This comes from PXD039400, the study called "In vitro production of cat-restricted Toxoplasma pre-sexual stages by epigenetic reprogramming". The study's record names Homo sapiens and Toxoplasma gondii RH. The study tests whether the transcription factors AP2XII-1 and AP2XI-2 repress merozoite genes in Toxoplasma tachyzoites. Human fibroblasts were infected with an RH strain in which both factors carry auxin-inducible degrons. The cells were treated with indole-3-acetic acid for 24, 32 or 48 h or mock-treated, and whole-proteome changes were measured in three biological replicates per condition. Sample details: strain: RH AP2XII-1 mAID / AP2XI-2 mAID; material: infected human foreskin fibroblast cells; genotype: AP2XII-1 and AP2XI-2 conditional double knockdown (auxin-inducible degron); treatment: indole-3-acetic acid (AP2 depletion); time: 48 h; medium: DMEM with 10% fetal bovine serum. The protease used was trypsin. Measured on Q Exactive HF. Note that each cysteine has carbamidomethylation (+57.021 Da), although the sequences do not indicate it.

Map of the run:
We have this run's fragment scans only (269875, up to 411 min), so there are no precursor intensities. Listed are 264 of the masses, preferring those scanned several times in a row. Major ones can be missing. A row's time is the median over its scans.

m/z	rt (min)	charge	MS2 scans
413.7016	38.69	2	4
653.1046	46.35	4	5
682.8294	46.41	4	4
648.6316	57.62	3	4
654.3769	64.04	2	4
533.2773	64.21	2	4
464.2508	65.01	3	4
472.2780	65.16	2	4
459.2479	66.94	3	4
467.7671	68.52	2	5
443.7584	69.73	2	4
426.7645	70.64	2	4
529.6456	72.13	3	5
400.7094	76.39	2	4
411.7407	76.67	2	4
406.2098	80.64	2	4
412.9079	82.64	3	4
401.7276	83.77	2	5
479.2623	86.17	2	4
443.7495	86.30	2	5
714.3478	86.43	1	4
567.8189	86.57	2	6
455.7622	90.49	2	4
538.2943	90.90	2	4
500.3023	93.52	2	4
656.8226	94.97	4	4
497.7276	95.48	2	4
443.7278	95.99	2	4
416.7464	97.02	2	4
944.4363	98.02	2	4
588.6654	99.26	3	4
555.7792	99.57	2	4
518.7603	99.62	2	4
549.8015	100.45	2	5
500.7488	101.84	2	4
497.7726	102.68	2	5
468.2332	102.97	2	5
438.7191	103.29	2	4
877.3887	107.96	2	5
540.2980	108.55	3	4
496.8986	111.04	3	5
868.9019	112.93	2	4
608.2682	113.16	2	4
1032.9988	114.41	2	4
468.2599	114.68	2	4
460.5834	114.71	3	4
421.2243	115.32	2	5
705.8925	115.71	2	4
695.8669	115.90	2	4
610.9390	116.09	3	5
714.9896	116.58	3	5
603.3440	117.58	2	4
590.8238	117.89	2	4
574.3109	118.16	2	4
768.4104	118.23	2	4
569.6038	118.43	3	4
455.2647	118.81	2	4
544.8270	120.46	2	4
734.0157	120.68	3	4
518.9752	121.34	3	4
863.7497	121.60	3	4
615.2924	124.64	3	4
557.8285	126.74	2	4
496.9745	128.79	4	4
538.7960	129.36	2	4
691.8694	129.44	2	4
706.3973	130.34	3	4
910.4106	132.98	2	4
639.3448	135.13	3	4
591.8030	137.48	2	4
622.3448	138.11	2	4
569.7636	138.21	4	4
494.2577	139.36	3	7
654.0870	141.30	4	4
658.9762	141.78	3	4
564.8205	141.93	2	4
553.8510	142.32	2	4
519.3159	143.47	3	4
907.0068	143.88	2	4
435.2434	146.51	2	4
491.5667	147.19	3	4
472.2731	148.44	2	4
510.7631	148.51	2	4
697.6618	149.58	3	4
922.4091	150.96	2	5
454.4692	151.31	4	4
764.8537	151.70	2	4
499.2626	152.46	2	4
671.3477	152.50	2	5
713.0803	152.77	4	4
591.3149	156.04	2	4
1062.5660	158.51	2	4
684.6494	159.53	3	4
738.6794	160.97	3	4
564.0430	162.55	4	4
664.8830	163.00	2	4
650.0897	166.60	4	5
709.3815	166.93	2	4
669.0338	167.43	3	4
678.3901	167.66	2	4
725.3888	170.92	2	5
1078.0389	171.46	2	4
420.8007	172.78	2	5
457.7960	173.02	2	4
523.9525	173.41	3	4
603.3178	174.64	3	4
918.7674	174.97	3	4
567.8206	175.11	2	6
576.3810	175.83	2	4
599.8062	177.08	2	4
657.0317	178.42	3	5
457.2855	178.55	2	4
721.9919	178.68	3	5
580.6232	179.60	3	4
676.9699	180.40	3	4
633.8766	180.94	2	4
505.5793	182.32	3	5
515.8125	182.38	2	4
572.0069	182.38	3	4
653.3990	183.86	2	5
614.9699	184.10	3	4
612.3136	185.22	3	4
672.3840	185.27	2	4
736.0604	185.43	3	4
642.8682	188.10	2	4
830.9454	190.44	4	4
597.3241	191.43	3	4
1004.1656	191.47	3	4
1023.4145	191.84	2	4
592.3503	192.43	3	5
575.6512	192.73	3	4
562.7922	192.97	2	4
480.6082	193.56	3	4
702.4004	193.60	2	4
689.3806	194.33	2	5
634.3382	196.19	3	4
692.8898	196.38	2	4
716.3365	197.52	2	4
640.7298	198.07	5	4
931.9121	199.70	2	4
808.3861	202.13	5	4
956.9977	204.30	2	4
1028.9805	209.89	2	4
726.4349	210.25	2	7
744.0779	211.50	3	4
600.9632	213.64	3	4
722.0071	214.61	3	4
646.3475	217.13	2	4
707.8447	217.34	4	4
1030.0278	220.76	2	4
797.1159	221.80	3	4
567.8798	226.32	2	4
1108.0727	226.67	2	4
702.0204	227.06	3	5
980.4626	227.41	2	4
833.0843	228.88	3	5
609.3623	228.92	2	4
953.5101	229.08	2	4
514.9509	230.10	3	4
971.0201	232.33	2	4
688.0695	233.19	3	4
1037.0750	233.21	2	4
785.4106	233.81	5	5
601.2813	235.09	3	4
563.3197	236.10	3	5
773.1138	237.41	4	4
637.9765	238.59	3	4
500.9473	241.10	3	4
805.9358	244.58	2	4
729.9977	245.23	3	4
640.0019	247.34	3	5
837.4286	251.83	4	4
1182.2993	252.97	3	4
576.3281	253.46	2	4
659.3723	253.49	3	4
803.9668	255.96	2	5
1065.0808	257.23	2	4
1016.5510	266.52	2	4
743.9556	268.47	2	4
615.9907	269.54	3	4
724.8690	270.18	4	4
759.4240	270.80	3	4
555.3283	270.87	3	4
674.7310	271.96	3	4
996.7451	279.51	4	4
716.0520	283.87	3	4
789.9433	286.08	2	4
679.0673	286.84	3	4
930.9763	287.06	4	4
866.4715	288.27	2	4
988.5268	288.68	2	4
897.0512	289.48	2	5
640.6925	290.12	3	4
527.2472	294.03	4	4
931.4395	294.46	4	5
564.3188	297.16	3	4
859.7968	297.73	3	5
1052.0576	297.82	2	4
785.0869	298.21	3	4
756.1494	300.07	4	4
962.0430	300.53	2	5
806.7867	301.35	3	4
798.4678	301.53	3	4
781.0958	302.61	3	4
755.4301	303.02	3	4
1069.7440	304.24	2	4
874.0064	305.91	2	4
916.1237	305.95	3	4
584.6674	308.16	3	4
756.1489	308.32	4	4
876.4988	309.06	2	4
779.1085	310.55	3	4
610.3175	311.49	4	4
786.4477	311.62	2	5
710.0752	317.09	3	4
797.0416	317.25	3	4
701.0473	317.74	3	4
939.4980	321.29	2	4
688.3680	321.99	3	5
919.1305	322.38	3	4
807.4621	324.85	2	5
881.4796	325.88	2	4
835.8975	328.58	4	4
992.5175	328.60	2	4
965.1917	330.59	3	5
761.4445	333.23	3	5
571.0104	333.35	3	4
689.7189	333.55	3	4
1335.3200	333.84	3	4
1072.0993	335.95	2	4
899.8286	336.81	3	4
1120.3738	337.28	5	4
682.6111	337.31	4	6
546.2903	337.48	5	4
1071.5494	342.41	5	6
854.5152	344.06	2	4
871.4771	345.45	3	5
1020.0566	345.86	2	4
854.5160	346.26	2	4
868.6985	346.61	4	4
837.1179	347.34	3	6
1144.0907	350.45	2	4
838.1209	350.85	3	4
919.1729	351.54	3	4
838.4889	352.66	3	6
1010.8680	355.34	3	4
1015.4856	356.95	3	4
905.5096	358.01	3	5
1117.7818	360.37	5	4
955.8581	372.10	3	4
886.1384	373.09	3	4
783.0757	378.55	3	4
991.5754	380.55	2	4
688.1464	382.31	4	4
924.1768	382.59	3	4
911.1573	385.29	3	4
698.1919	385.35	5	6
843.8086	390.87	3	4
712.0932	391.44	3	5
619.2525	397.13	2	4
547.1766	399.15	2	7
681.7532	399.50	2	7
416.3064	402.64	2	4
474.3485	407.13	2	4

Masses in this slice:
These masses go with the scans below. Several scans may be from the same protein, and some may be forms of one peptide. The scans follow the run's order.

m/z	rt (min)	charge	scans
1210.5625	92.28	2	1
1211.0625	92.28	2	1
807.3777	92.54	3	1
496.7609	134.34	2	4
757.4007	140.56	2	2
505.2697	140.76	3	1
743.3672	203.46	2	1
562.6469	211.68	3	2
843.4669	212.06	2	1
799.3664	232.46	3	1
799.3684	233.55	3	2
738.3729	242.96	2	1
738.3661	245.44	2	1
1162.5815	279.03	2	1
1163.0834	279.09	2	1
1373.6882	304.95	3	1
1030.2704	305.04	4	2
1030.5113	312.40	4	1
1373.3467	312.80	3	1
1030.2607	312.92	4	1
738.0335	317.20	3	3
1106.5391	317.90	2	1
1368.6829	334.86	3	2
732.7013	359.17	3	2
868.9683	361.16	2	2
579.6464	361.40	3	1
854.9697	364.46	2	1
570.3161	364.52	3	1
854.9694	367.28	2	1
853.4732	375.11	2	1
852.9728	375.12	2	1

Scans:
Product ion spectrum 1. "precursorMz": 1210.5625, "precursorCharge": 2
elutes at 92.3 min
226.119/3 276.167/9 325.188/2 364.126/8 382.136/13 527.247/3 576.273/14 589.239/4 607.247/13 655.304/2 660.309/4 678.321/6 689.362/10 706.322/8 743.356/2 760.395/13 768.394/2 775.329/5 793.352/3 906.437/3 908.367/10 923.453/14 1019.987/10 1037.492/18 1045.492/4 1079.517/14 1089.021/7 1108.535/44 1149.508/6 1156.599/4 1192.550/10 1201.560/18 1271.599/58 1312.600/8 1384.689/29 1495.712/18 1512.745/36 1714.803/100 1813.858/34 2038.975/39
Candidate sequences:
  EDHPQVSDQLYANYAIGQDTR: secure
Peaks accounted for:
276.167 → y(2)
576.273 → y(5)
689.362 → y(6)
760.395 → y(7)
923.453 → y(8)
1037.492 → y(9)
1108.535 → y(10)
1271.599 → y(11)
1384.689 → y(12)
1512.745 → y(13)
1714.803 → y(15)
1813.858 → y(16)
2038.975 → y(18)
1019.987 → y(18)(2+)
382.136 → b(3)
607.247 → b(5)
706.322 → b(6)
793.352 → b(7)
908.367 → b(8)
1149.508 → b(10)
1312.600 → b(11)
743.356 → y(7)-17
906.437 → y(8)-17
1495.712 → y(13)-17
1079.517 → y(19)-18(2+)
364.126 → b(3)-18
589.239 → b(5)-18
775.329 → b(7)-18
678.321 → a(6)
1201.560 → precursor-18(2+)
226.119 → internal PQ
325.188 → internal PQV
527.247 → internal PQVSD
655.304 → internal PQVSDQ

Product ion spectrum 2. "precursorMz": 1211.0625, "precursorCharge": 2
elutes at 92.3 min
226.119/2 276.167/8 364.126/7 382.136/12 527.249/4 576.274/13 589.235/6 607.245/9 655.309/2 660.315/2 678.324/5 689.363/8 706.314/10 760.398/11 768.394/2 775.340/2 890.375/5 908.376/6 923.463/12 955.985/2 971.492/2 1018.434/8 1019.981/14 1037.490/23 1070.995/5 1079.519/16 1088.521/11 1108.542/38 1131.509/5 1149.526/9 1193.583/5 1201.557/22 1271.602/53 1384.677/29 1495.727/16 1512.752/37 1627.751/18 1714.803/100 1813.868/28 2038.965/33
Candidate sequences:
  EDHPQVSDQLYANYAIGQDTR via the M+1 peak: secure
Peaks accounted for:
276.167 → y(2)
576.274 → y(5)
689.363 → y(6)
760.398 → y(7)
923.463 → y(8)
1037.490 → y(9)
1108.542 → y(10)
1271.602 → y(11)
1384.677 → y(12)
1512.752 → y(13)
1627.751 → y(14)
1714.803 → y(15)
1813.868 → y(16)
2038.965 → y(18)
1019.981 → y(18)(2+)
1088.521 → y(19)(2+)
382.136 → b(3)
607.245 → b(5)
706.314 → b(6)
908.376 → b(8)
1149.526 → b(10)
1495.727 → y(13)-17
1079.519 → y(19)-18(2+)
364.126 → b(3)-18
589.235 → b(5)-18
775.340 → b(7)-18
890.375 → b(8)-18
1018.434 → b(9)-18
1131.509 → b(10)-18
678.324 → a(6)
1201.557 → precursor-18(2+)
226.119 → internal PQ
527.249 → internal PQVSD
655.309 → internal PQVSDQ

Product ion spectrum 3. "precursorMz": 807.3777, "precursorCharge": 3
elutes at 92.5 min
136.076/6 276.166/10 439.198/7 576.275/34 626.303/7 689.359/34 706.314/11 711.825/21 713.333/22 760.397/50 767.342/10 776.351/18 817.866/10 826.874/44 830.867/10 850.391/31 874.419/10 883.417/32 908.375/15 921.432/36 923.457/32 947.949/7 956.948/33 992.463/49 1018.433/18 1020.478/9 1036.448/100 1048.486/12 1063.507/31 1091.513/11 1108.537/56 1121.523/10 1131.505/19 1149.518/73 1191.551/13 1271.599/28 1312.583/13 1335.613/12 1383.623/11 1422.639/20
The same neutral mass as scan 1, in a different charge state and at about the same time. The peaks in common include that scan's b(11), y(2), y(5), y(6), y(7), y(8), y(10) and y(11).
Candidate sequences:
  EDHPQVSDQLYANYAIGQDTR: secure
Peaks accounted for:
276.166 → y(2)
576.275 → y(5)
689.359 → y(6)
760.397 → y(7)
923.457 → y(8)
1108.537 → y(10)
1271.599 → y(11)
706.314 → b(6)
908.375 → b(8)
1149.518 → b(10)
1312.583 → b(11)
1383.623 → b(12)
830.867 → b(14)(2+)
1020.478 → y(9)-17
1091.513 → y(10)-17
1018.433 → b(9)-18
1131.505 → b(10)-18
1121.523 → a(10)
136.076 → imm. Y

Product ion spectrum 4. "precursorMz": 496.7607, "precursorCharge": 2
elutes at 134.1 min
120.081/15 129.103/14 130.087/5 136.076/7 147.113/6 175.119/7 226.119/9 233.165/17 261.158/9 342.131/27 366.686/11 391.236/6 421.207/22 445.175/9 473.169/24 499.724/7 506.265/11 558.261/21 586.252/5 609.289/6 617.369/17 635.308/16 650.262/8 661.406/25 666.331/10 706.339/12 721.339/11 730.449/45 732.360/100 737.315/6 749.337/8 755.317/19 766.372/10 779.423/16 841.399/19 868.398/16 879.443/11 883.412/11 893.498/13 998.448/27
Candidate sequences:
  IFPEDMLK: secure
Peaks accounted for:
147.113 → y(1)
391.236 → y(3)
506.265 → y(4)
635.308 → y(5)
732.360 → y(6)
366.686 → y(6)(2+)
879.443 → y(7)
261.158 → b(2)
129.103 → y(1)-18
130.087 → y(1)-17
233.165 → a(2)
342.131 → internal PED
473.169 → internal PEDM
586.252 → internal PEDML
120.081 → imm. F

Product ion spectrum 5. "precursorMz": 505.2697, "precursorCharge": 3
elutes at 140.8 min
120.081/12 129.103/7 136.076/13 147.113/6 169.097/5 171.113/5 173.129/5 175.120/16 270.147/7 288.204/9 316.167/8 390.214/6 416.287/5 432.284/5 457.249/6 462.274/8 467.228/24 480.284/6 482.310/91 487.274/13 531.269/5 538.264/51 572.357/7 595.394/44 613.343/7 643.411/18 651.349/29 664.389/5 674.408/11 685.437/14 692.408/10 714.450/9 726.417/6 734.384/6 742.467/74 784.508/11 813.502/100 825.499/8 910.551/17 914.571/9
Candidate sequences:
  LALTTAEYLAYER: probable
Peaks accounted for:
175.120 → y(1)
467.228 → y(3)
538.264 → y(4)
651.349 → y(5)
136.076 → imm. Y

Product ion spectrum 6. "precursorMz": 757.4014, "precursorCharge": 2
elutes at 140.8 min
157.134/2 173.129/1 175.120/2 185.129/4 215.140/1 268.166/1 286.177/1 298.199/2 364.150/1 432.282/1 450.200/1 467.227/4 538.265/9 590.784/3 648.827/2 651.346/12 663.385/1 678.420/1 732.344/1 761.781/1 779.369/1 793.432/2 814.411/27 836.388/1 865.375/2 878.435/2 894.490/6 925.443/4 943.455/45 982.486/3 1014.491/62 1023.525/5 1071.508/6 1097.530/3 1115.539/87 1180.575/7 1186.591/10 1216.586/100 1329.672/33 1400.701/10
The same neutral mass as scan 5, at another charge and at about the same time. Shared peaks include that scan's y(1), y(3), y(4) and y(5).
Candidate sequences:
  LALTTAEYLAYER: secure
Peaks accounted for:
175.120 → y(1)
467.227 → y(3)
538.265 → y(4)
651.346 → y(5)
814.411 → y(6)
943.455 → y(7)
1014.491 → y(8)
1115.539 → y(9)
1216.586 → y(10)
1329.672 → y(11)
1400.701 → y(12)
185.129 → b(2)
450.200 → y(3)-17
925.443 → y(7)-18
1097.530 → y(9)-18
157.134 → a(2)
215.140 → internal LT
268.166 → internal ALT-18
286.177 → internal ALT
364.150 → internal AEY

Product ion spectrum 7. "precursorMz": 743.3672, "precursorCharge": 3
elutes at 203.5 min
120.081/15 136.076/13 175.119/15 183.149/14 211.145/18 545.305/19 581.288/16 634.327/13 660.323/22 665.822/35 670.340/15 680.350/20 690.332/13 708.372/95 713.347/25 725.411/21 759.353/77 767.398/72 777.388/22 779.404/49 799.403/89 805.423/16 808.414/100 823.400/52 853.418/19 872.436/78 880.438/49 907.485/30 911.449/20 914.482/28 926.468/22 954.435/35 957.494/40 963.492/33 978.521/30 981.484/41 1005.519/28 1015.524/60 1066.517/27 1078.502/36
Candidate sequences:
  EM[Oxidation]HVFVILTDM[Oxidation]TAYADALR: probable
Peaks accounted for:
175.119 → y(1)
545.305 → y(5)
708.372 → y(6)
779.404 → y(7)
759.353 → b(6)
872.436 → b(7)
963.492 → y(9)-64
665.822 → b(11)-18(2+)
120.081 → imm. F
136.076 → imm. Y

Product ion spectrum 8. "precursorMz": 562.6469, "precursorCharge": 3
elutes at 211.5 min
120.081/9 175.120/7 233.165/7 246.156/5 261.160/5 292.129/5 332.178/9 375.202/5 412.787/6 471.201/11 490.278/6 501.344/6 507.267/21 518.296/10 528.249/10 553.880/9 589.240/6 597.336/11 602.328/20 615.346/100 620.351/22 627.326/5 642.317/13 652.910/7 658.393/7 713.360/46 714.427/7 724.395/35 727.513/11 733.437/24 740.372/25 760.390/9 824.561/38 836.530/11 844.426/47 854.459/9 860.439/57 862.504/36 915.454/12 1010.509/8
Candidate sequences:
  VALFLNLANDPTIER: probable
Peaks accounted for:
175.120 → y(1)
518.296 → y(4)
615.346 → y(5)
844.426 → y(7)
915.454 → y(8)
658.393 → b(6)
597.336 → y(5)-18
375.202 → internal FLN
120.081 → imm. F

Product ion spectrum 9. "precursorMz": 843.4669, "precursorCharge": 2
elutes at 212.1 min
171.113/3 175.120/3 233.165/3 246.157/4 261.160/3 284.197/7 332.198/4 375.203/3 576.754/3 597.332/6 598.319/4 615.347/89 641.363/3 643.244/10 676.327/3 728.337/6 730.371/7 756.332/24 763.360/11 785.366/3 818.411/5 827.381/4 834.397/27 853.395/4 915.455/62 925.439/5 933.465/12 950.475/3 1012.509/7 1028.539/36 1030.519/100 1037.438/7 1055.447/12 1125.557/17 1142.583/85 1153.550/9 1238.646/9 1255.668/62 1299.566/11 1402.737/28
Same neutral mass as scan 8, in a different charge state. The peaks in common include that scan's y(1), y(5) and y(8).
Candidate sequences:
  VALFLNLANDPTIER: secure
Peaks accounted for:
175.120 → y(1)
615.347 → y(5)
730.371 → y(6)
915.455 → y(8)
1028.539 → y(9)
1142.583 → y(10)
1255.668 → y(11)
1402.737 → y(12)
171.113 → b(2)
284.197 → b(3)
597.332 → y(5)-18
598.319 → y(5)-17
1125.557 → y(10)-17
1238.646 → y(11)-17
641.363 → b(6)-17
233.165 → internal LF-28
261.160 → internal LF
332.198 → internal ALF
375.203 → internal FLN

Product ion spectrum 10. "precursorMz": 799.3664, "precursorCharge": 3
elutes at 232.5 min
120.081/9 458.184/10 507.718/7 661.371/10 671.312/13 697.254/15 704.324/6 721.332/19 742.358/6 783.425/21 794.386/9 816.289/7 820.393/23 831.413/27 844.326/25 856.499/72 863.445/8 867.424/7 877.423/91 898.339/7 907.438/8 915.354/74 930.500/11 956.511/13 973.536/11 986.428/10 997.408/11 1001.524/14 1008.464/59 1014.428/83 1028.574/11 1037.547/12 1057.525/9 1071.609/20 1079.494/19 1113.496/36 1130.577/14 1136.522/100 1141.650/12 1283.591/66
Candidate sequences:
  DHSNENFAVVFGAMGVNMETAR: secure
Peaks accounted for:
721.332 → y(6)
820.393 → y(7)
877.423 → y(8)
1008.464 → y(9)
1079.494 → y(10)
1136.522 → y(11)
1283.591 → y(12)
907.438 → y(17)(2+)
697.254 → b(6)
844.326 → b(7)
915.354 → b(8)
458.184 → b(8)(2+)
1014.428 → b(9)
507.718 → b(9)(2+)
1113.496 → b(10)
898.339 → b(8)-17
997.408 → b(9)-17
986.428 → a(9)
120.081 → imm. F

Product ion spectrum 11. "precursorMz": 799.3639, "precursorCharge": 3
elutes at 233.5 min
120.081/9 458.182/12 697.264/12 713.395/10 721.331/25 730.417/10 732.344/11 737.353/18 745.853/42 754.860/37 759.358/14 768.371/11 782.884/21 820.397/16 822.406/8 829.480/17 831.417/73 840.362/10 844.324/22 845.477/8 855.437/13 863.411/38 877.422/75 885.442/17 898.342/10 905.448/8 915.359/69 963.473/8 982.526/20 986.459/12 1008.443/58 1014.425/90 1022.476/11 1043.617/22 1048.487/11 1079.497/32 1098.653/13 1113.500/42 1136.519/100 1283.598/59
Same precursor as scan 10. Shared peaks include that scan's b(9), b(10), y(6), y(7), y(8), y(10), y(11) and y(12).
Candidate sequences:
  DHSNENFAVVFGAMGVNMETAR: secure
Peaks accounted for:
721.331 → y(6)
820.397 → y(7)
877.422 → y(8)
1079.497 → y(10)
1136.519 → y(11)
1283.598 → y(12)
697.264 → b(6)
844.324 → b(7)
915.359 → b(8)
458.182 → b(8)(2+)
1014.425 → b(9)
1113.500 → b(10)
768.371 → y(15)-17(2+)
898.342 → b(8)-17
120.081 → imm. F

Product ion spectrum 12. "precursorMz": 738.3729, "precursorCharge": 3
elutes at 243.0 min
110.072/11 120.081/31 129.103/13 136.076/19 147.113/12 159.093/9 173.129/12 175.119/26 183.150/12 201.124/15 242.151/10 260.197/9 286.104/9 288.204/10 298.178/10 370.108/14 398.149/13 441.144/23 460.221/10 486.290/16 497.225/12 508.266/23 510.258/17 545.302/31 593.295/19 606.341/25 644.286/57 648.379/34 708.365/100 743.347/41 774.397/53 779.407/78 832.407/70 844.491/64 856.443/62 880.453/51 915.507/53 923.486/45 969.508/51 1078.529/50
Candidate sequences:
  EMHVFVILTDM[Oxidation]TAYADALR via the M+1 peak: probable
Peaks accounted for:
175.119 → y(1)
288.204 → y(2)
545.302 → y(5)
708.365 → y(6)
779.407 → y(7)
880.453 → y(8)
398.149 → b(3)
497.225 → b(4)
644.286 → b(5)
743.347 → b(6)
856.443 → b(7)
969.508 → b(8)
593.295 → b(10)(2+)
110.072 → imm. H
120.081 → imm. F
136.076 → imm. Y

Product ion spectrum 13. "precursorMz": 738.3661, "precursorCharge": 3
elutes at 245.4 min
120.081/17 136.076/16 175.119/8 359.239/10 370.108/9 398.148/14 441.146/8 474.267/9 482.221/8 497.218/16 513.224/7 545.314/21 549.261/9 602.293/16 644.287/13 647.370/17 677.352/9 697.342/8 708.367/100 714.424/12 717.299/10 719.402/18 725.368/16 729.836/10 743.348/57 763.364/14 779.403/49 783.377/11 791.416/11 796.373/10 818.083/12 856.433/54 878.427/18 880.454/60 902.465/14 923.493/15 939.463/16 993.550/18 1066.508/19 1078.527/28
Candidate sequences:
  EMHVFVILTDM[Oxidation]TAYADALR via the M+1 peak: secure
Peaks accounted for:
175.119 → y(1)
359.239 → y(3)
474.267 → y(4)
708.367 → y(6)
779.403 → y(7)
880.454 → y(8)
398.148 → b(3)
497.218 → b(4)
644.287 → b(5)
743.348 → b(6)
856.433 → b(7)
120.081 → imm. F
136.076 → imm. Y

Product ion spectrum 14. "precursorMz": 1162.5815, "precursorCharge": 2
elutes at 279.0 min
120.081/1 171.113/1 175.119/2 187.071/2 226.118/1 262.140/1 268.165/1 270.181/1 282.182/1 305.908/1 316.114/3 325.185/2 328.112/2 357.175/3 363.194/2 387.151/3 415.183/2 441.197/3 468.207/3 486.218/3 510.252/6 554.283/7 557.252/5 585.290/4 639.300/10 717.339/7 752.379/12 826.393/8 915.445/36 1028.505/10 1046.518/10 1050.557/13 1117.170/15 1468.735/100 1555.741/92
Candidate sequences:
  AVVGEEALSPDDLLYLEFTDK: secure
Peaks accounted for:
262.140 → y(2)
363.194 → y(3)
510.252 → y(4)
639.300 → y(5)
752.379 → y(6)
915.445 → y(7)
1468.735 → y(12)
1555.741 → y(13)
171.113 → b(2)
270.181 → b(3)
585.290 → b(6)
826.393 → y(14)-17(2+)
187.071 → internal GE
316.114 → internal GEE
328.112 → internal PDD
387.151 → internal GEEA
415.183 → internal VGEE
441.197 → internal PDDL
554.283 → internal PDDLL
120.081 → imm. F

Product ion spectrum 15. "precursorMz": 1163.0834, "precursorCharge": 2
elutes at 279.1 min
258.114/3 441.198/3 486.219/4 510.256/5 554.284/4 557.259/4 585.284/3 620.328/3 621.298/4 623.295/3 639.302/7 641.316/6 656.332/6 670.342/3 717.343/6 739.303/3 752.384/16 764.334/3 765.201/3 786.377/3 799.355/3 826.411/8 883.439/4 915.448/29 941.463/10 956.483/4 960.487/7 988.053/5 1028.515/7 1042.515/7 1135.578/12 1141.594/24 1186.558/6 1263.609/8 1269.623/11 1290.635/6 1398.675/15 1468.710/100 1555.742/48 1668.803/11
Candidate sequences:
  AVVGEEALSPDDLLYLEFTDK via the M+1 peak: secure
Peaks accounted for:
510.256 → y(4)
639.302 → y(5)
752.384 → y(6)
915.448 → y(7)
1028.515 → y(8)
1141.594 → y(9)
1468.710 → y(12)
1555.742 → y(13)
1668.803 → y(14)
585.284 → b(6)
656.332 → b(7)
621.298 → y(5)-18
826.411 → y(14)-17(2+)
441.198 → internal PDDL
717.343 → internal PDDLLY

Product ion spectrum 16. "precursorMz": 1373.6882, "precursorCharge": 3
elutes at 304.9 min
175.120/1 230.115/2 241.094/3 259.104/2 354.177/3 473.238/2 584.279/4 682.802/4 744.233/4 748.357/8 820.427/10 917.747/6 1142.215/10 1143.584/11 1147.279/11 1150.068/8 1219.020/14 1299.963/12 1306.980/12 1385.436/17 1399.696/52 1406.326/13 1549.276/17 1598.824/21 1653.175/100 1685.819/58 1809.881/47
Candidate sequences:
  NGSITQFPILTM[Oxidation]PNDDITHPVPDLTGYITEGQVFVDR via the M+2 peak: uncertain
Peaks accounted for:
175.120 → y(1)
820.427 → y(7)
1809.881 → y(16)
1399.696 → y(25)(2+)
259.104 → b(3)
473.238 → b(5)
748.357 → b(7)
241.094 → b(3)-18
354.177 → b(4)-18
584.279 → b(6)-17

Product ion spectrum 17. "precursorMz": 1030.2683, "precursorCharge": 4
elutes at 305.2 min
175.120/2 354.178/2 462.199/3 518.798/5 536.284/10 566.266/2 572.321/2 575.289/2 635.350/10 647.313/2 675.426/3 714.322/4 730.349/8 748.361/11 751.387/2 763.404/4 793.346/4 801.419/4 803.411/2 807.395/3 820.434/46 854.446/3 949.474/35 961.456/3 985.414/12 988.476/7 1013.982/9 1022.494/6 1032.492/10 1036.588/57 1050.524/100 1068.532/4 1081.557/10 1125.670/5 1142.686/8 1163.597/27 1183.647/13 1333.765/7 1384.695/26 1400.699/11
Candidate sequences:
  NGSITQFPILTM[Oxidation]PNDDITHPVPDLTGYITEGQVFVDR via the M+1 peak: favoured
Peaks accounted for:
175.120 → y(1)
536.284 → y(4)
635.350 → y(5)
763.404 → y(6)
820.434 → y(7)
949.474 → y(8)
1050.524 → y(9)
1163.597 → y(10)
748.361 → b(7)
803.411 → y(7)-17
354.178 → b(4)-18
730.349 → b(7)-18

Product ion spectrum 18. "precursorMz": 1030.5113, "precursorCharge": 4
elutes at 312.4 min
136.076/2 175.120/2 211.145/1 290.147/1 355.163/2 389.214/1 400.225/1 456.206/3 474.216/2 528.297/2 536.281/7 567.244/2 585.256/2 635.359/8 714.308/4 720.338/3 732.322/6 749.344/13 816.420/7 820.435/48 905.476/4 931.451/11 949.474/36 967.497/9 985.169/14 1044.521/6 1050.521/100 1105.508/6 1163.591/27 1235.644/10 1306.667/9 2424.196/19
Candidate sequences:
  N[Deamidated]GSITQFPILTM[Oxidation]PNDDITHPVPDLTGYITEGQVFVDR via the M+1 peak: probable
Peaks accounted for:
175.120 → y(1)
290.147 → y(2)
389.214 → y(3)
536.281 → y(4)
635.359 → y(5)
820.435 → y(7)
949.474 → y(8)
1050.521 → y(9)
1163.591 → y(10)
474.216 → b(5)
749.344 → b(7)
1105.508 → b(20)(2+)
931.451 → y(8)-18
355.163 → b(4)-18
456.206 → b(5)-18
585.256 → b(6)-17
732.322 → b(7)-17
211.145 → internal PI
136.076 → imm. Y

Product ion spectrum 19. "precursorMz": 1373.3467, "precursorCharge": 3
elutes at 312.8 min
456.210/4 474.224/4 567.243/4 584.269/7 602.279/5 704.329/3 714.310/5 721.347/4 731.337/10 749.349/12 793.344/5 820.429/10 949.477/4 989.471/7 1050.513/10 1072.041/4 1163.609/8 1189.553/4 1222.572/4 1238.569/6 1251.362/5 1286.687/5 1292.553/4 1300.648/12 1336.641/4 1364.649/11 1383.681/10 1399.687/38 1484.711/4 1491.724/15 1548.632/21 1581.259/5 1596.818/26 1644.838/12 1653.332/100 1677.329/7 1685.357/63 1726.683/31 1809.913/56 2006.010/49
Candidate sequences:
  N[Deamidated]GSITQFPILTM[Oxidation]PNDDITHPVPDLTGYITEGQVFVDR: favoured
Peaks accounted for:
820.429 → y(7)
949.477 → y(8)
1050.513 → y(9)
1163.609 → y(10)
1383.681 → y(12)
1484.711 → y(13)
1809.913 → y(16)
2006.010 → y(18)
1072.041 → y(19)(2+)
1399.687 → y(25)(2+)
1685.357 → y(30)(2+)
474.224 → b(5)
602.279 → b(6)
749.349 → b(7)
1653.332 → y(30)-64(2+)
456.210 → b(5)-18
584.269 → b(6)-18
731.337 → b(7)-18

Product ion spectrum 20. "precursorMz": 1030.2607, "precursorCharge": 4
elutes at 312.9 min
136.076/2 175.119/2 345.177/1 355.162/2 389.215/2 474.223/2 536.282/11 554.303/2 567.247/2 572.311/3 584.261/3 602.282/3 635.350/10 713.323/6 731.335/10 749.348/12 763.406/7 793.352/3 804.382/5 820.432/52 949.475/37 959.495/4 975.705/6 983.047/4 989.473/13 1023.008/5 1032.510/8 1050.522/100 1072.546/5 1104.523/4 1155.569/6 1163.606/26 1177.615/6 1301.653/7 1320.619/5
Candidate sequences:
  N[Deamidated]GSITQFPILTM[Oxidation]PNDDITHPVPDLTGYITEGQVFVDR: favoured
Peaks accounted for:
175.119 → y(1)
389.215 → y(3)
536.282 → y(4)
635.350 → y(5)
763.406 → y(6)
820.432 → y(7)
949.475 → y(8)
1050.522 → y(9)
1163.606 → y(10)
474.223 → b(5)
602.282 → b(6)
749.348 → b(7)
959.495 → b(9)
1032.510 → y(9)-18
355.162 → b(4)-18
584.261 → b(6)-18
731.335 → b(7)-18
572.311 → internal PILTM[Oxidation]
136.076 → imm. Y

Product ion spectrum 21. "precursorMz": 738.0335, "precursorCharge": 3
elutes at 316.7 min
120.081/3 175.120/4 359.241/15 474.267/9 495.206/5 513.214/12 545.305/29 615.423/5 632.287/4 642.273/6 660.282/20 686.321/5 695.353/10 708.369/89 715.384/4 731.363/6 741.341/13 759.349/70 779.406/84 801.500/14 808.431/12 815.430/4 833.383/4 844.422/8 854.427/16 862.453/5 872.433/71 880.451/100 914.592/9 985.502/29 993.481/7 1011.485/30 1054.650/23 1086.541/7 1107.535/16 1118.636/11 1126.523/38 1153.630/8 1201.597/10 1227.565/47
Against scan 7, the neutral mass is about 16.00 Da lighter. Shared peaks include that scan's b(6), b(7), y(1), y(5), y(6) and y(7).
Candidate sequences:
  EM[Oxidation]HVFVILTDMTAYADALR: secure
Peaks accounted for:
175.120 → y(1)
359.241 → y(3)
474.267 → y(4)
545.305 → y(5)
708.369 → y(6)
779.406 → y(7)
880.451 → y(8)
1011.485 → y(9)
1126.523 → y(10)
1227.565 → y(11)
513.214 → b(4)
660.282 → b(5)
759.349 → b(6)
872.433 → b(7)
1201.597 → b(10)
993.481 → y(9)-18
495.206 → b(4)-18
642.273 → b(5)-18
695.353 → b(6)-64
741.341 → b(6)-18
808.431 → b(7)-64
854.427 → b(7)-18
632.287 → a(5)
120.081 → imm. F

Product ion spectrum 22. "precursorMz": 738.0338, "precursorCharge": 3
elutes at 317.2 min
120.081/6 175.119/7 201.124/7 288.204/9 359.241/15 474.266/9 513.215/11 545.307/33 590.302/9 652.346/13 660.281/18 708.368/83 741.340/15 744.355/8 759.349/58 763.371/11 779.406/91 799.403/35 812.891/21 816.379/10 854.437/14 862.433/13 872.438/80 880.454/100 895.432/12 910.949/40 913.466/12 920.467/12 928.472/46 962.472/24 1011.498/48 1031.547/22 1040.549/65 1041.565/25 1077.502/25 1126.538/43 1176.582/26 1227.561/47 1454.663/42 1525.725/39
Same precursor as scan 21. Shared peaks include that scan's y(4), y(5), y(6), y(7), y(8), y(9), y(10) and y(11).
Candidate sequences:
  EM[Oxidation]HVFVILTDMTAYADALR: secure
Peaks accounted for:
175.119 → y(1)
288.204 → y(2)
359.241 → y(3)
474.266 → y(4)
545.307 → y(5)
708.368 → y(6)
779.406 → y(7)
880.454 → y(8)
1011.498 → y(9)
1126.538 → y(10)
1227.561 → y(11)
513.215 → b(4)
660.281 → b(5)
759.349 → b(6)
872.438 → b(7)
862.433 → y(8)-18
741.340 → b(6)-18
854.437 → b(7)-18
120.081 → imm. F

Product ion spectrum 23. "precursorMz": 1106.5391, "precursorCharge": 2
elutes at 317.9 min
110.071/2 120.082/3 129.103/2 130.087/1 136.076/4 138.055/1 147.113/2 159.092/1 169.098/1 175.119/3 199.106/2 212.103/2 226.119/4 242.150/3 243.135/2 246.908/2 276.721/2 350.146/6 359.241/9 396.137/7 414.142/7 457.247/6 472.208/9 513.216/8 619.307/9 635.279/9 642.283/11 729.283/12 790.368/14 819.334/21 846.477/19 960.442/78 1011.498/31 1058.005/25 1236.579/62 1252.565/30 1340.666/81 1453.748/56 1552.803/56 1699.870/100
Same neutral mass as scan 21, at another charge. The peaks in common include scan 21's b(4), y(1), y(3) and y(9).
Candidate sequences:
  EM[Oxidation]HVFVILTDMTAYADALR: probable
Peaks accounted for:
175.119 → y(1)
359.241 → y(3)
1011.498 → y(9)
1340.666 → y(12)
1453.748 → y(13)
1552.803 → y(14)
1699.870 → y(15)
414.142 → b(3)
513.216 → b(4)
457.247 → y(4)-17
350.146 → b(3)-64
396.137 → b(3)-18
110.071 → imm. H
120.082 → imm. F
136.076 → imm. Y

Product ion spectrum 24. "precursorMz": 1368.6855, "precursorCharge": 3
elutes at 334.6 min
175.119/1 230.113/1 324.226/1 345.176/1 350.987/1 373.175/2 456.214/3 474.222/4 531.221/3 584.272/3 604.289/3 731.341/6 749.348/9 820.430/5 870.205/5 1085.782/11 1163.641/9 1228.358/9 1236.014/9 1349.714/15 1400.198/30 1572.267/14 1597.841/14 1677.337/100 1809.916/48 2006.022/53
Candidate sequences:
  N[Deamidated]GSITQFPILTMPNDDITHPVPDLTGYITEGQVFVDR via the M+2 peak: probable
Peaks accounted for:
175.119 → y(1)
820.430 → y(7)
1597.841 → y(14)
1809.916 → y(16)
2006.022 → y(18)
1572.267 → y(28)(2+)
1677.337 → y(30)(2+)
373.175 → b(4)
474.222 → b(5)
749.348 → b(7)
456.214 → b(5)-18
584.272 → b(6)-18
731.341 → b(7)-18
345.176 → a(4)
230.113 → internal TQ

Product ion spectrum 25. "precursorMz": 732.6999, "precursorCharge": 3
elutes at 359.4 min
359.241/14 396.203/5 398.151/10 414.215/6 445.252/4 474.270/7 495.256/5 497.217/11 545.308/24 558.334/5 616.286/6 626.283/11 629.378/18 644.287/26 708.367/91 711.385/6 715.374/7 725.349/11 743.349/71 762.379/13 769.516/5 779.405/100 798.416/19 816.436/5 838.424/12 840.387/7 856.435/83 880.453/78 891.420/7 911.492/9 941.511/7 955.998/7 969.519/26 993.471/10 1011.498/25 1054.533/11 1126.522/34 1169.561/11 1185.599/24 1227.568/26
Against scan 23, the neutral mass is about 15.99 Da lighter. Shared peaks include that scan's y(3) and y(9). Shifted by that mass: that scan's b(3) to 398.151.
Candidate sequences:
  EMHVFVILTDMTAYADALR: secure
Peaks accounted for:
359.241 → y(3)
474.270 → y(4)
545.308 → y(5)
708.367 → y(6)
779.405 → y(7)
880.453 → y(8)
1011.498 → y(9)
1126.522 → y(10)
1227.568 → y(11)
398.151 → b(3)
497.217 → b(4)
644.287 → b(5)
743.349 → b(6)
856.435 → b(7)
969.519 → b(8)
1185.599 → b(10)
762.379 → y(7)-17
993.471 → y(9)-18
626.283 → b(5)-18
725.349 → b(6)-18
838.424 → b(7)-18

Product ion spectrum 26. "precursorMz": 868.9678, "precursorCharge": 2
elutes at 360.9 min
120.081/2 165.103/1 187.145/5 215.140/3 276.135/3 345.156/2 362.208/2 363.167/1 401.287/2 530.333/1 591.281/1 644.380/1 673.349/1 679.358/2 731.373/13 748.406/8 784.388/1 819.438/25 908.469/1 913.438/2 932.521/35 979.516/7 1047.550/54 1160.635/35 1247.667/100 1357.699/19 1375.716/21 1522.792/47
Candidate sequences:
  TIFQSLDIAW[Dioxidation]ELLR: probable
Peaks accounted for:
401.287 → y(3)
530.333 → y(4)
748.406 → y(5)
819.438 → y(6)
932.521 → y(7)
1047.550 → y(8)
1160.635 → y(9)
1247.667 → y(10)
1375.716 → y(11)
1522.792 → y(12)
215.140 → b(2)
362.208 → b(3)
731.373 → y(5)-17
679.358 → y(11)-18(2+)
187.145 → a(2)
276.135 → internal FQ
345.156 → internal FQS-18
363.167 → internal FQS
120.081 → imm. F

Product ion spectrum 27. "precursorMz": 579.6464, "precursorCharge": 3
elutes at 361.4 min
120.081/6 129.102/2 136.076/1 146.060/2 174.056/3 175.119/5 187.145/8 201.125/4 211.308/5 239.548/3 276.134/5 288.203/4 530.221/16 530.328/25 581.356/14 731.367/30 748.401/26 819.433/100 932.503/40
Candidate sequences:
  TIFQSLDIAW[Dioxidation]ELLR: uncertain
Peaks accounted for:
175.119 → y(1)
288.203 → y(2)
530.328 → y(4)
748.401 → y(5)
819.433 → y(6)
932.503 → y(7)
731.367 → y(5)-17
187.145 → a(2)
201.125 → internal SL
276.134 → internal FQ
120.081 → imm. F

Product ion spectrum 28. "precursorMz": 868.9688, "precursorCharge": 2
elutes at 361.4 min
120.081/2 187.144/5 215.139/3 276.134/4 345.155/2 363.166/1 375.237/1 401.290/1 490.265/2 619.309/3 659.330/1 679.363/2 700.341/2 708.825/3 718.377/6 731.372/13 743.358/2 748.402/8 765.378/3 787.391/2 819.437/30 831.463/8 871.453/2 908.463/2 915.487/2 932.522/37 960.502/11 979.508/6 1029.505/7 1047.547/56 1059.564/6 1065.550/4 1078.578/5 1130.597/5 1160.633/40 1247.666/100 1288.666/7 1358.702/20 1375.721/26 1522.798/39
The same precursor as scan 26. The peaks in common include that scan's y(5), y(6), y(7), y(8), y(9), y(10), y(11) and y(12).
Candidate sequences:
  TIFQSLDIAW[Dioxidation]ELLR: probable
Peaks accounted for:
401.290 → y(3)
748.402 → y(5)
819.437 → y(6)
932.522 → y(7)
1047.547 → y(8)
1160.633 → y(9)
1247.666 → y(10)
1375.721 → y(11)
1522.798 → y(12)
215.139 → b(2)
490.265 → b(4)
731.372 → y(5)-17
915.487 → y(7)-17
1358.702 → y(11)-17
679.363 → y(11)-18(2+)
787.391 → b(7)-18
187.144 → a(2)
276.134 → internal FQ
345.155 → internal FQS-18
363.166 → internal FQS
120.081 → imm. F

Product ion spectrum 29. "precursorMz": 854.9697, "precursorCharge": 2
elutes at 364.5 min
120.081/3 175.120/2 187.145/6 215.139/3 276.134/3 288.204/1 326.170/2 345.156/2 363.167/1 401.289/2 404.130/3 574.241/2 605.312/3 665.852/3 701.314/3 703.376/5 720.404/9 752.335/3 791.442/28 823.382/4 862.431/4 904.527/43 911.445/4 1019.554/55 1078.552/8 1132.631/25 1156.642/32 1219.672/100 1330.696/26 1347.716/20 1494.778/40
Compared with scan 26, the neutral mass is about 28.00 Da lighter. The peaks in common include that scan's b(2) and y(3). Moved by the same mass: that scan's y(5) to 720.404, y(6) to 791.442, y(7) to 904.527, y(8) to 1019.554, y(9) to 1132.631.
Candidate sequences:
  TIFQSLDIAW[Trp->Kynurenin]ELLR: probable
Peaks accounted for:
175.120 → y(1)
288.204 → y(2)
401.289 → y(3)
720.404 → y(5)
791.442 → y(6)
904.527 → y(7)
1019.554 → y(8)
1132.631 → y(9)
1219.672 → y(10)
1347.716 → y(11)
215.139 → b(2)
703.376 → y(5)-17
1330.696 → y(11)-17
665.852 → y(11)-17(2+)
187.145 → a(2)
276.134 → internal FQ
345.156 → internal FQS-18
363.167 → internal FQS
120.081 → imm. F

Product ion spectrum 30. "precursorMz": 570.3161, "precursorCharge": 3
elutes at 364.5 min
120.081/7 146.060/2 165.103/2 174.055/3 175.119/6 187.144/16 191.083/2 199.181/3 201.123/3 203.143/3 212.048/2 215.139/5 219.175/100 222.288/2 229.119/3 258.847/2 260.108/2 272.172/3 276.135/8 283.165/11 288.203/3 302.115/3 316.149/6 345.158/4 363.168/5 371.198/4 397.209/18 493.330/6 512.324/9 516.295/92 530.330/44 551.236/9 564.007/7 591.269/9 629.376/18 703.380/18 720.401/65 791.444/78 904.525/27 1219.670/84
Same neutral mass as scan 29, in a different charge state and at about the same time. The peaks in common include that scan's b(2), y(1), y(2), y(5), y(6), y(7) and y(10).
Candidate sequences:
  TIFQSLDIAW[Trp->Kynurenin]ELLR: probable
Peaks accounted for:
175.119 → y(1)
288.203 → y(2)
530.330 → y(4)
720.401 → y(5)
791.444 → y(6)
904.525 → y(7)
1219.670 → y(10)
215.139 → b(2)
512.324 → y(4)-18
703.380 → y(5)-17
187.144 → a(2)
201.123 → internal SL
229.119 → internal LD
276.135 → internal FQ
316.149 → internal SLD
345.158 → internal FQS-18
363.168 → internal FQS
120.081 → imm. F

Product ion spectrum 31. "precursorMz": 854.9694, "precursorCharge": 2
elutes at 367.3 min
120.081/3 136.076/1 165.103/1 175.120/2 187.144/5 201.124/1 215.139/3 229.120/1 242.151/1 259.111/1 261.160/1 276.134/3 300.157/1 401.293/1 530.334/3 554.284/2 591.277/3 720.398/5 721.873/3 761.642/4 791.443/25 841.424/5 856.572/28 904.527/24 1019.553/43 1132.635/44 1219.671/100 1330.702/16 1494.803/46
The same precursor as scan 29, but 3 min later. The peaks in common include that scan's y(1), y(3), y(5), y(6), y(7), y(8), y(9) and y(10).
Candidate sequences:
  TIFQSLDIAW[Trp->Kynurenin]ELLR: probable
Peaks accounted for:
175.120 → y(1)
401.293 → y(3)
530.334 → y(4)
720.398 → y(5)
791.443 → y(6)
904.527 → y(7)
1019.553 → y(8)
1132.635 → y(9)
1219.671 → y(10)
1494.803 → y(12)
215.139 → b(2)
1330.702 → y(11)-17
187.144 → a(2)
201.124 → internal SL
229.120 → internal LD
261.160 → internal IF
276.134 → internal FQ
300.157 → internal DIA
120.081 → imm. F

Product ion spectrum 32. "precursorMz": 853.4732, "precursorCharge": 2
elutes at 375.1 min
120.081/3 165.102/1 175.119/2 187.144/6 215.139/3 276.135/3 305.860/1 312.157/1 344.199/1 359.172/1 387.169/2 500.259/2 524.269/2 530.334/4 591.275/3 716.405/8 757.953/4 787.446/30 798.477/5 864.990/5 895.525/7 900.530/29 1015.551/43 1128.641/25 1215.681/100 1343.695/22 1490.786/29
Candidate sequences:
  TIFQSLDIAWELLR via the M+1 peak: secure
Peaks accounted for:
175.119 → y(1)
530.334 → y(4)
716.405 → y(5)
787.446 → y(6)
900.530 → y(7)
1015.551 → y(8)
1128.641 → y(9)
1215.681 → y(10)
1490.786 → y(12)
215.139 → b(2)
344.199 → b(3)-18
187.144 → a(2)
276.135 → internal FQ
387.169 → internal AWE
120.081 → imm. F

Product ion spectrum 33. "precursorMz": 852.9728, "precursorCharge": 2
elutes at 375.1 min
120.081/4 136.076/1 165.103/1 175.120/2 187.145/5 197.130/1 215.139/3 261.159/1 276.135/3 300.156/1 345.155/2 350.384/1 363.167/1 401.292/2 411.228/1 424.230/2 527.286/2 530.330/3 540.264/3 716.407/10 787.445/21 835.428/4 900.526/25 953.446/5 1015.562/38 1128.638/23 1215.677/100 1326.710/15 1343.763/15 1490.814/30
Against scan 31, this peptide measures about 3.99 Da lighter. The peaks in common include that scan's b(2), y(1), y(3) and y(4). Shifted by that mass: scan 31's y(5) to 716.407, y(6) to 787.445, y(7) to 900.526, y(8) to 1015.562, y(9) to 1128.638.
Candidate sequences:
  TIFQSLDIAWELLR: secure
Peaks accounted for:
175.120 → y(1)
401.292 → y(3)
530.330 → y(4)
716.407 → y(5)
787.445 → y(6)
900.526 → y(7)
1015.562 → y(8)
1128.638 → y(9)
1215.677 → y(10)
1490.814 → y(12)
215.139 → b(2)
1326.710 → y(11)-17
197.130 → b(2)-18
187.145 → a(2)
261.159 → internal IF
276.135 → internal FQ
300.156 → internal DIA
345.155 → internal FQS-18
363.167 → internal FQS
120.081 → imm. F

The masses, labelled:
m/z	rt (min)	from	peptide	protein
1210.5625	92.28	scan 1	EDHPQVSDQLYANYAIGQDTR	Vacuolar proton pump subunit B (B9PQR4)
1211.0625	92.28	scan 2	EDHPQVSDQLYANYAIGQDTR via the M+1 peak	Vacuolar proton pump subunit B (B9PQR4)
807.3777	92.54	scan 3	EDHPQVSDQLYANYAIGQDTR	Vacuolar proton pump subunit B (B9PQR4)
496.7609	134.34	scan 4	IFPEDMLK	Vacuolar proton pump subunit B (B9PQR4)
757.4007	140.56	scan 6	LALTTAEYLAYER	Vacuolar proton pump subunit B (B9PQR4)
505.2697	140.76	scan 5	LALTTAEYLAYER	Vacuolar proton pump subunit B (B9PQR4)
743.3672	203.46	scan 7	EM[Oxidation]HVFVILTDM[Oxidation]TAYADALR	Vacuolar proton pump subunit B (B9PQR4)
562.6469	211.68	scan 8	VALFLNLANDPTIER	Vacuolar proton pump subunit B (B9PQR4)
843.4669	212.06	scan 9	VALFLNLANDPTIER	Vacuolar proton pump subunit B (B9PQR4)
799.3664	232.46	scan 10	DHSNENFAVVFGAMGVNMETAR	Vacuolar proton pump subunit B (B9PQR4)
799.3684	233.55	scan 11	DHSNENFAVVFGAMGVNMETAR	Vacuolar proton pump subunit B (B9PQR4)
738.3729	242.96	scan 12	EMHVFVILTDM[Oxidation]TAYADALR via the M+1 peak	Vacuolar proton pump subunit B (B9PQR4)
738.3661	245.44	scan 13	EMHVFVILTDM[Oxidation]TAYADALR via the M+1 peak	Vacuolar proton pump subunit B (B9PQR4)
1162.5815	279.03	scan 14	AVVGEEALSPDDLLYLEFTDK	Vacuolar proton pump subunit B (B9PQR4)
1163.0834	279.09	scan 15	AVVGEEALSPDDLLYLEFTDK via the M+1 peak	Vacuolar proton pump subunit B (B9PQR4)
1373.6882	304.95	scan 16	NGSITQFPILTM[Oxidation]PNDDITHPVPDLTGYITEGQVFVDR via the M+2 peak (uncertain)	Vacuolar proton pump subunit B (B9PQR4), if the peptide is right
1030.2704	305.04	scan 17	NGSITQFPILTM[Oxidation]PNDDITHPVPDLTGYITEGQVFVDR via the M+1 peak (uncertain)	Vacuolar proton pump subunit B (B9PQR4), if the peptide is right
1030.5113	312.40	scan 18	N[Deamidated]GSITQFPILTM[Oxidation]PNDDITHPVPDLTGYITEGQVFVDR via the M+1 peak	Vacuolar proton pump subunit B (B9PQR4)
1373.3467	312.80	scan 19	N[Deamidated]GSITQFPILTM[Oxidation]PNDDITHPVPDLTGYITEGQVFVDR (uncertain)	Vacuolar proton pump subunit B (B9PQR4), if the peptide is right
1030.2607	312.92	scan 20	N[Deamidated]GSITQFPILTM[Oxidation]PNDDITHPVPDLTGYITEGQVFVDR (uncertain)	Vacuolar proton pump subunit B (B9PQR4), if the peptide is right
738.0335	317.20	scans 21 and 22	EM[Oxidation]HVFVILTDMTAYADALR	Vacuolar proton pump subunit B (B9PQR4)
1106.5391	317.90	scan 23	EM[Oxidation]HVFVILTDMTAYADALR	Vacuolar proton pump subunit B (B9PQR4)
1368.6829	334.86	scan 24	N[Deamidated]GSITQFPILTMPNDDITHPVPDLTGYITEGQVFVDR via the M+2 peak	Vacuolar proton pump subunit B (B9PQR4)
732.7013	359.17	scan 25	EMHVFVILTDMTAYADALR	Vacuolar proton pump subunit B (B9PQR4)
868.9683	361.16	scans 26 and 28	TIFQSLDIAW[Dioxidation]ELLR	Vacuolar proton pump subunit B (B9PQR4)
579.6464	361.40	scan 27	TIFQSLDIAW[Dioxidation]ELLR (only a guess)	Vacuolar proton pump subunit B (B9PQR4), if the peptide is right
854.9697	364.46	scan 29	TIFQSLDIAW[Trp->Kynurenin]ELLR	Vacuolar proton pump subunit B (B9PQR4)
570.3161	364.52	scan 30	TIFQSLDIAW[Trp->Kynurenin]ELLR	Vacuolar proton pump subunit B (B9PQR4)
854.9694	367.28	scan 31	TIFQSLDIAW[Trp->Kynurenin]ELLR	Vacuolar proton pump subunit B (B9PQR4)
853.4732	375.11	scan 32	TIFQSLDIAWELLR via the M+1 peak	Vacuolar proton pump subunit B (B9PQR4)
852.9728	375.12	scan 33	TIFQSLDIAWELLR	Vacuolar proton pump subunit B (B9PQR4)

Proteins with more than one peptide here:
- Scans 1, 2, 3, 4, 5, 6, 7, 8, 9, 10, 11, 12, 13, 14, 15, 18, 21, 22, 23, 24, 25, 26, 28, 29, 30, 31, 32 and 33: 9 peptides of Vacuolar proton pump subunit B (BN1205_070070, B9PQR4, Toxoplasma gondii). These scans cover residues 203-224, 239-253, 259-290, 327-363, 395-415, 419-439 and 454-475 of its 505 residues. Scans 16, 17, 19, 20 and 27 may belong here too.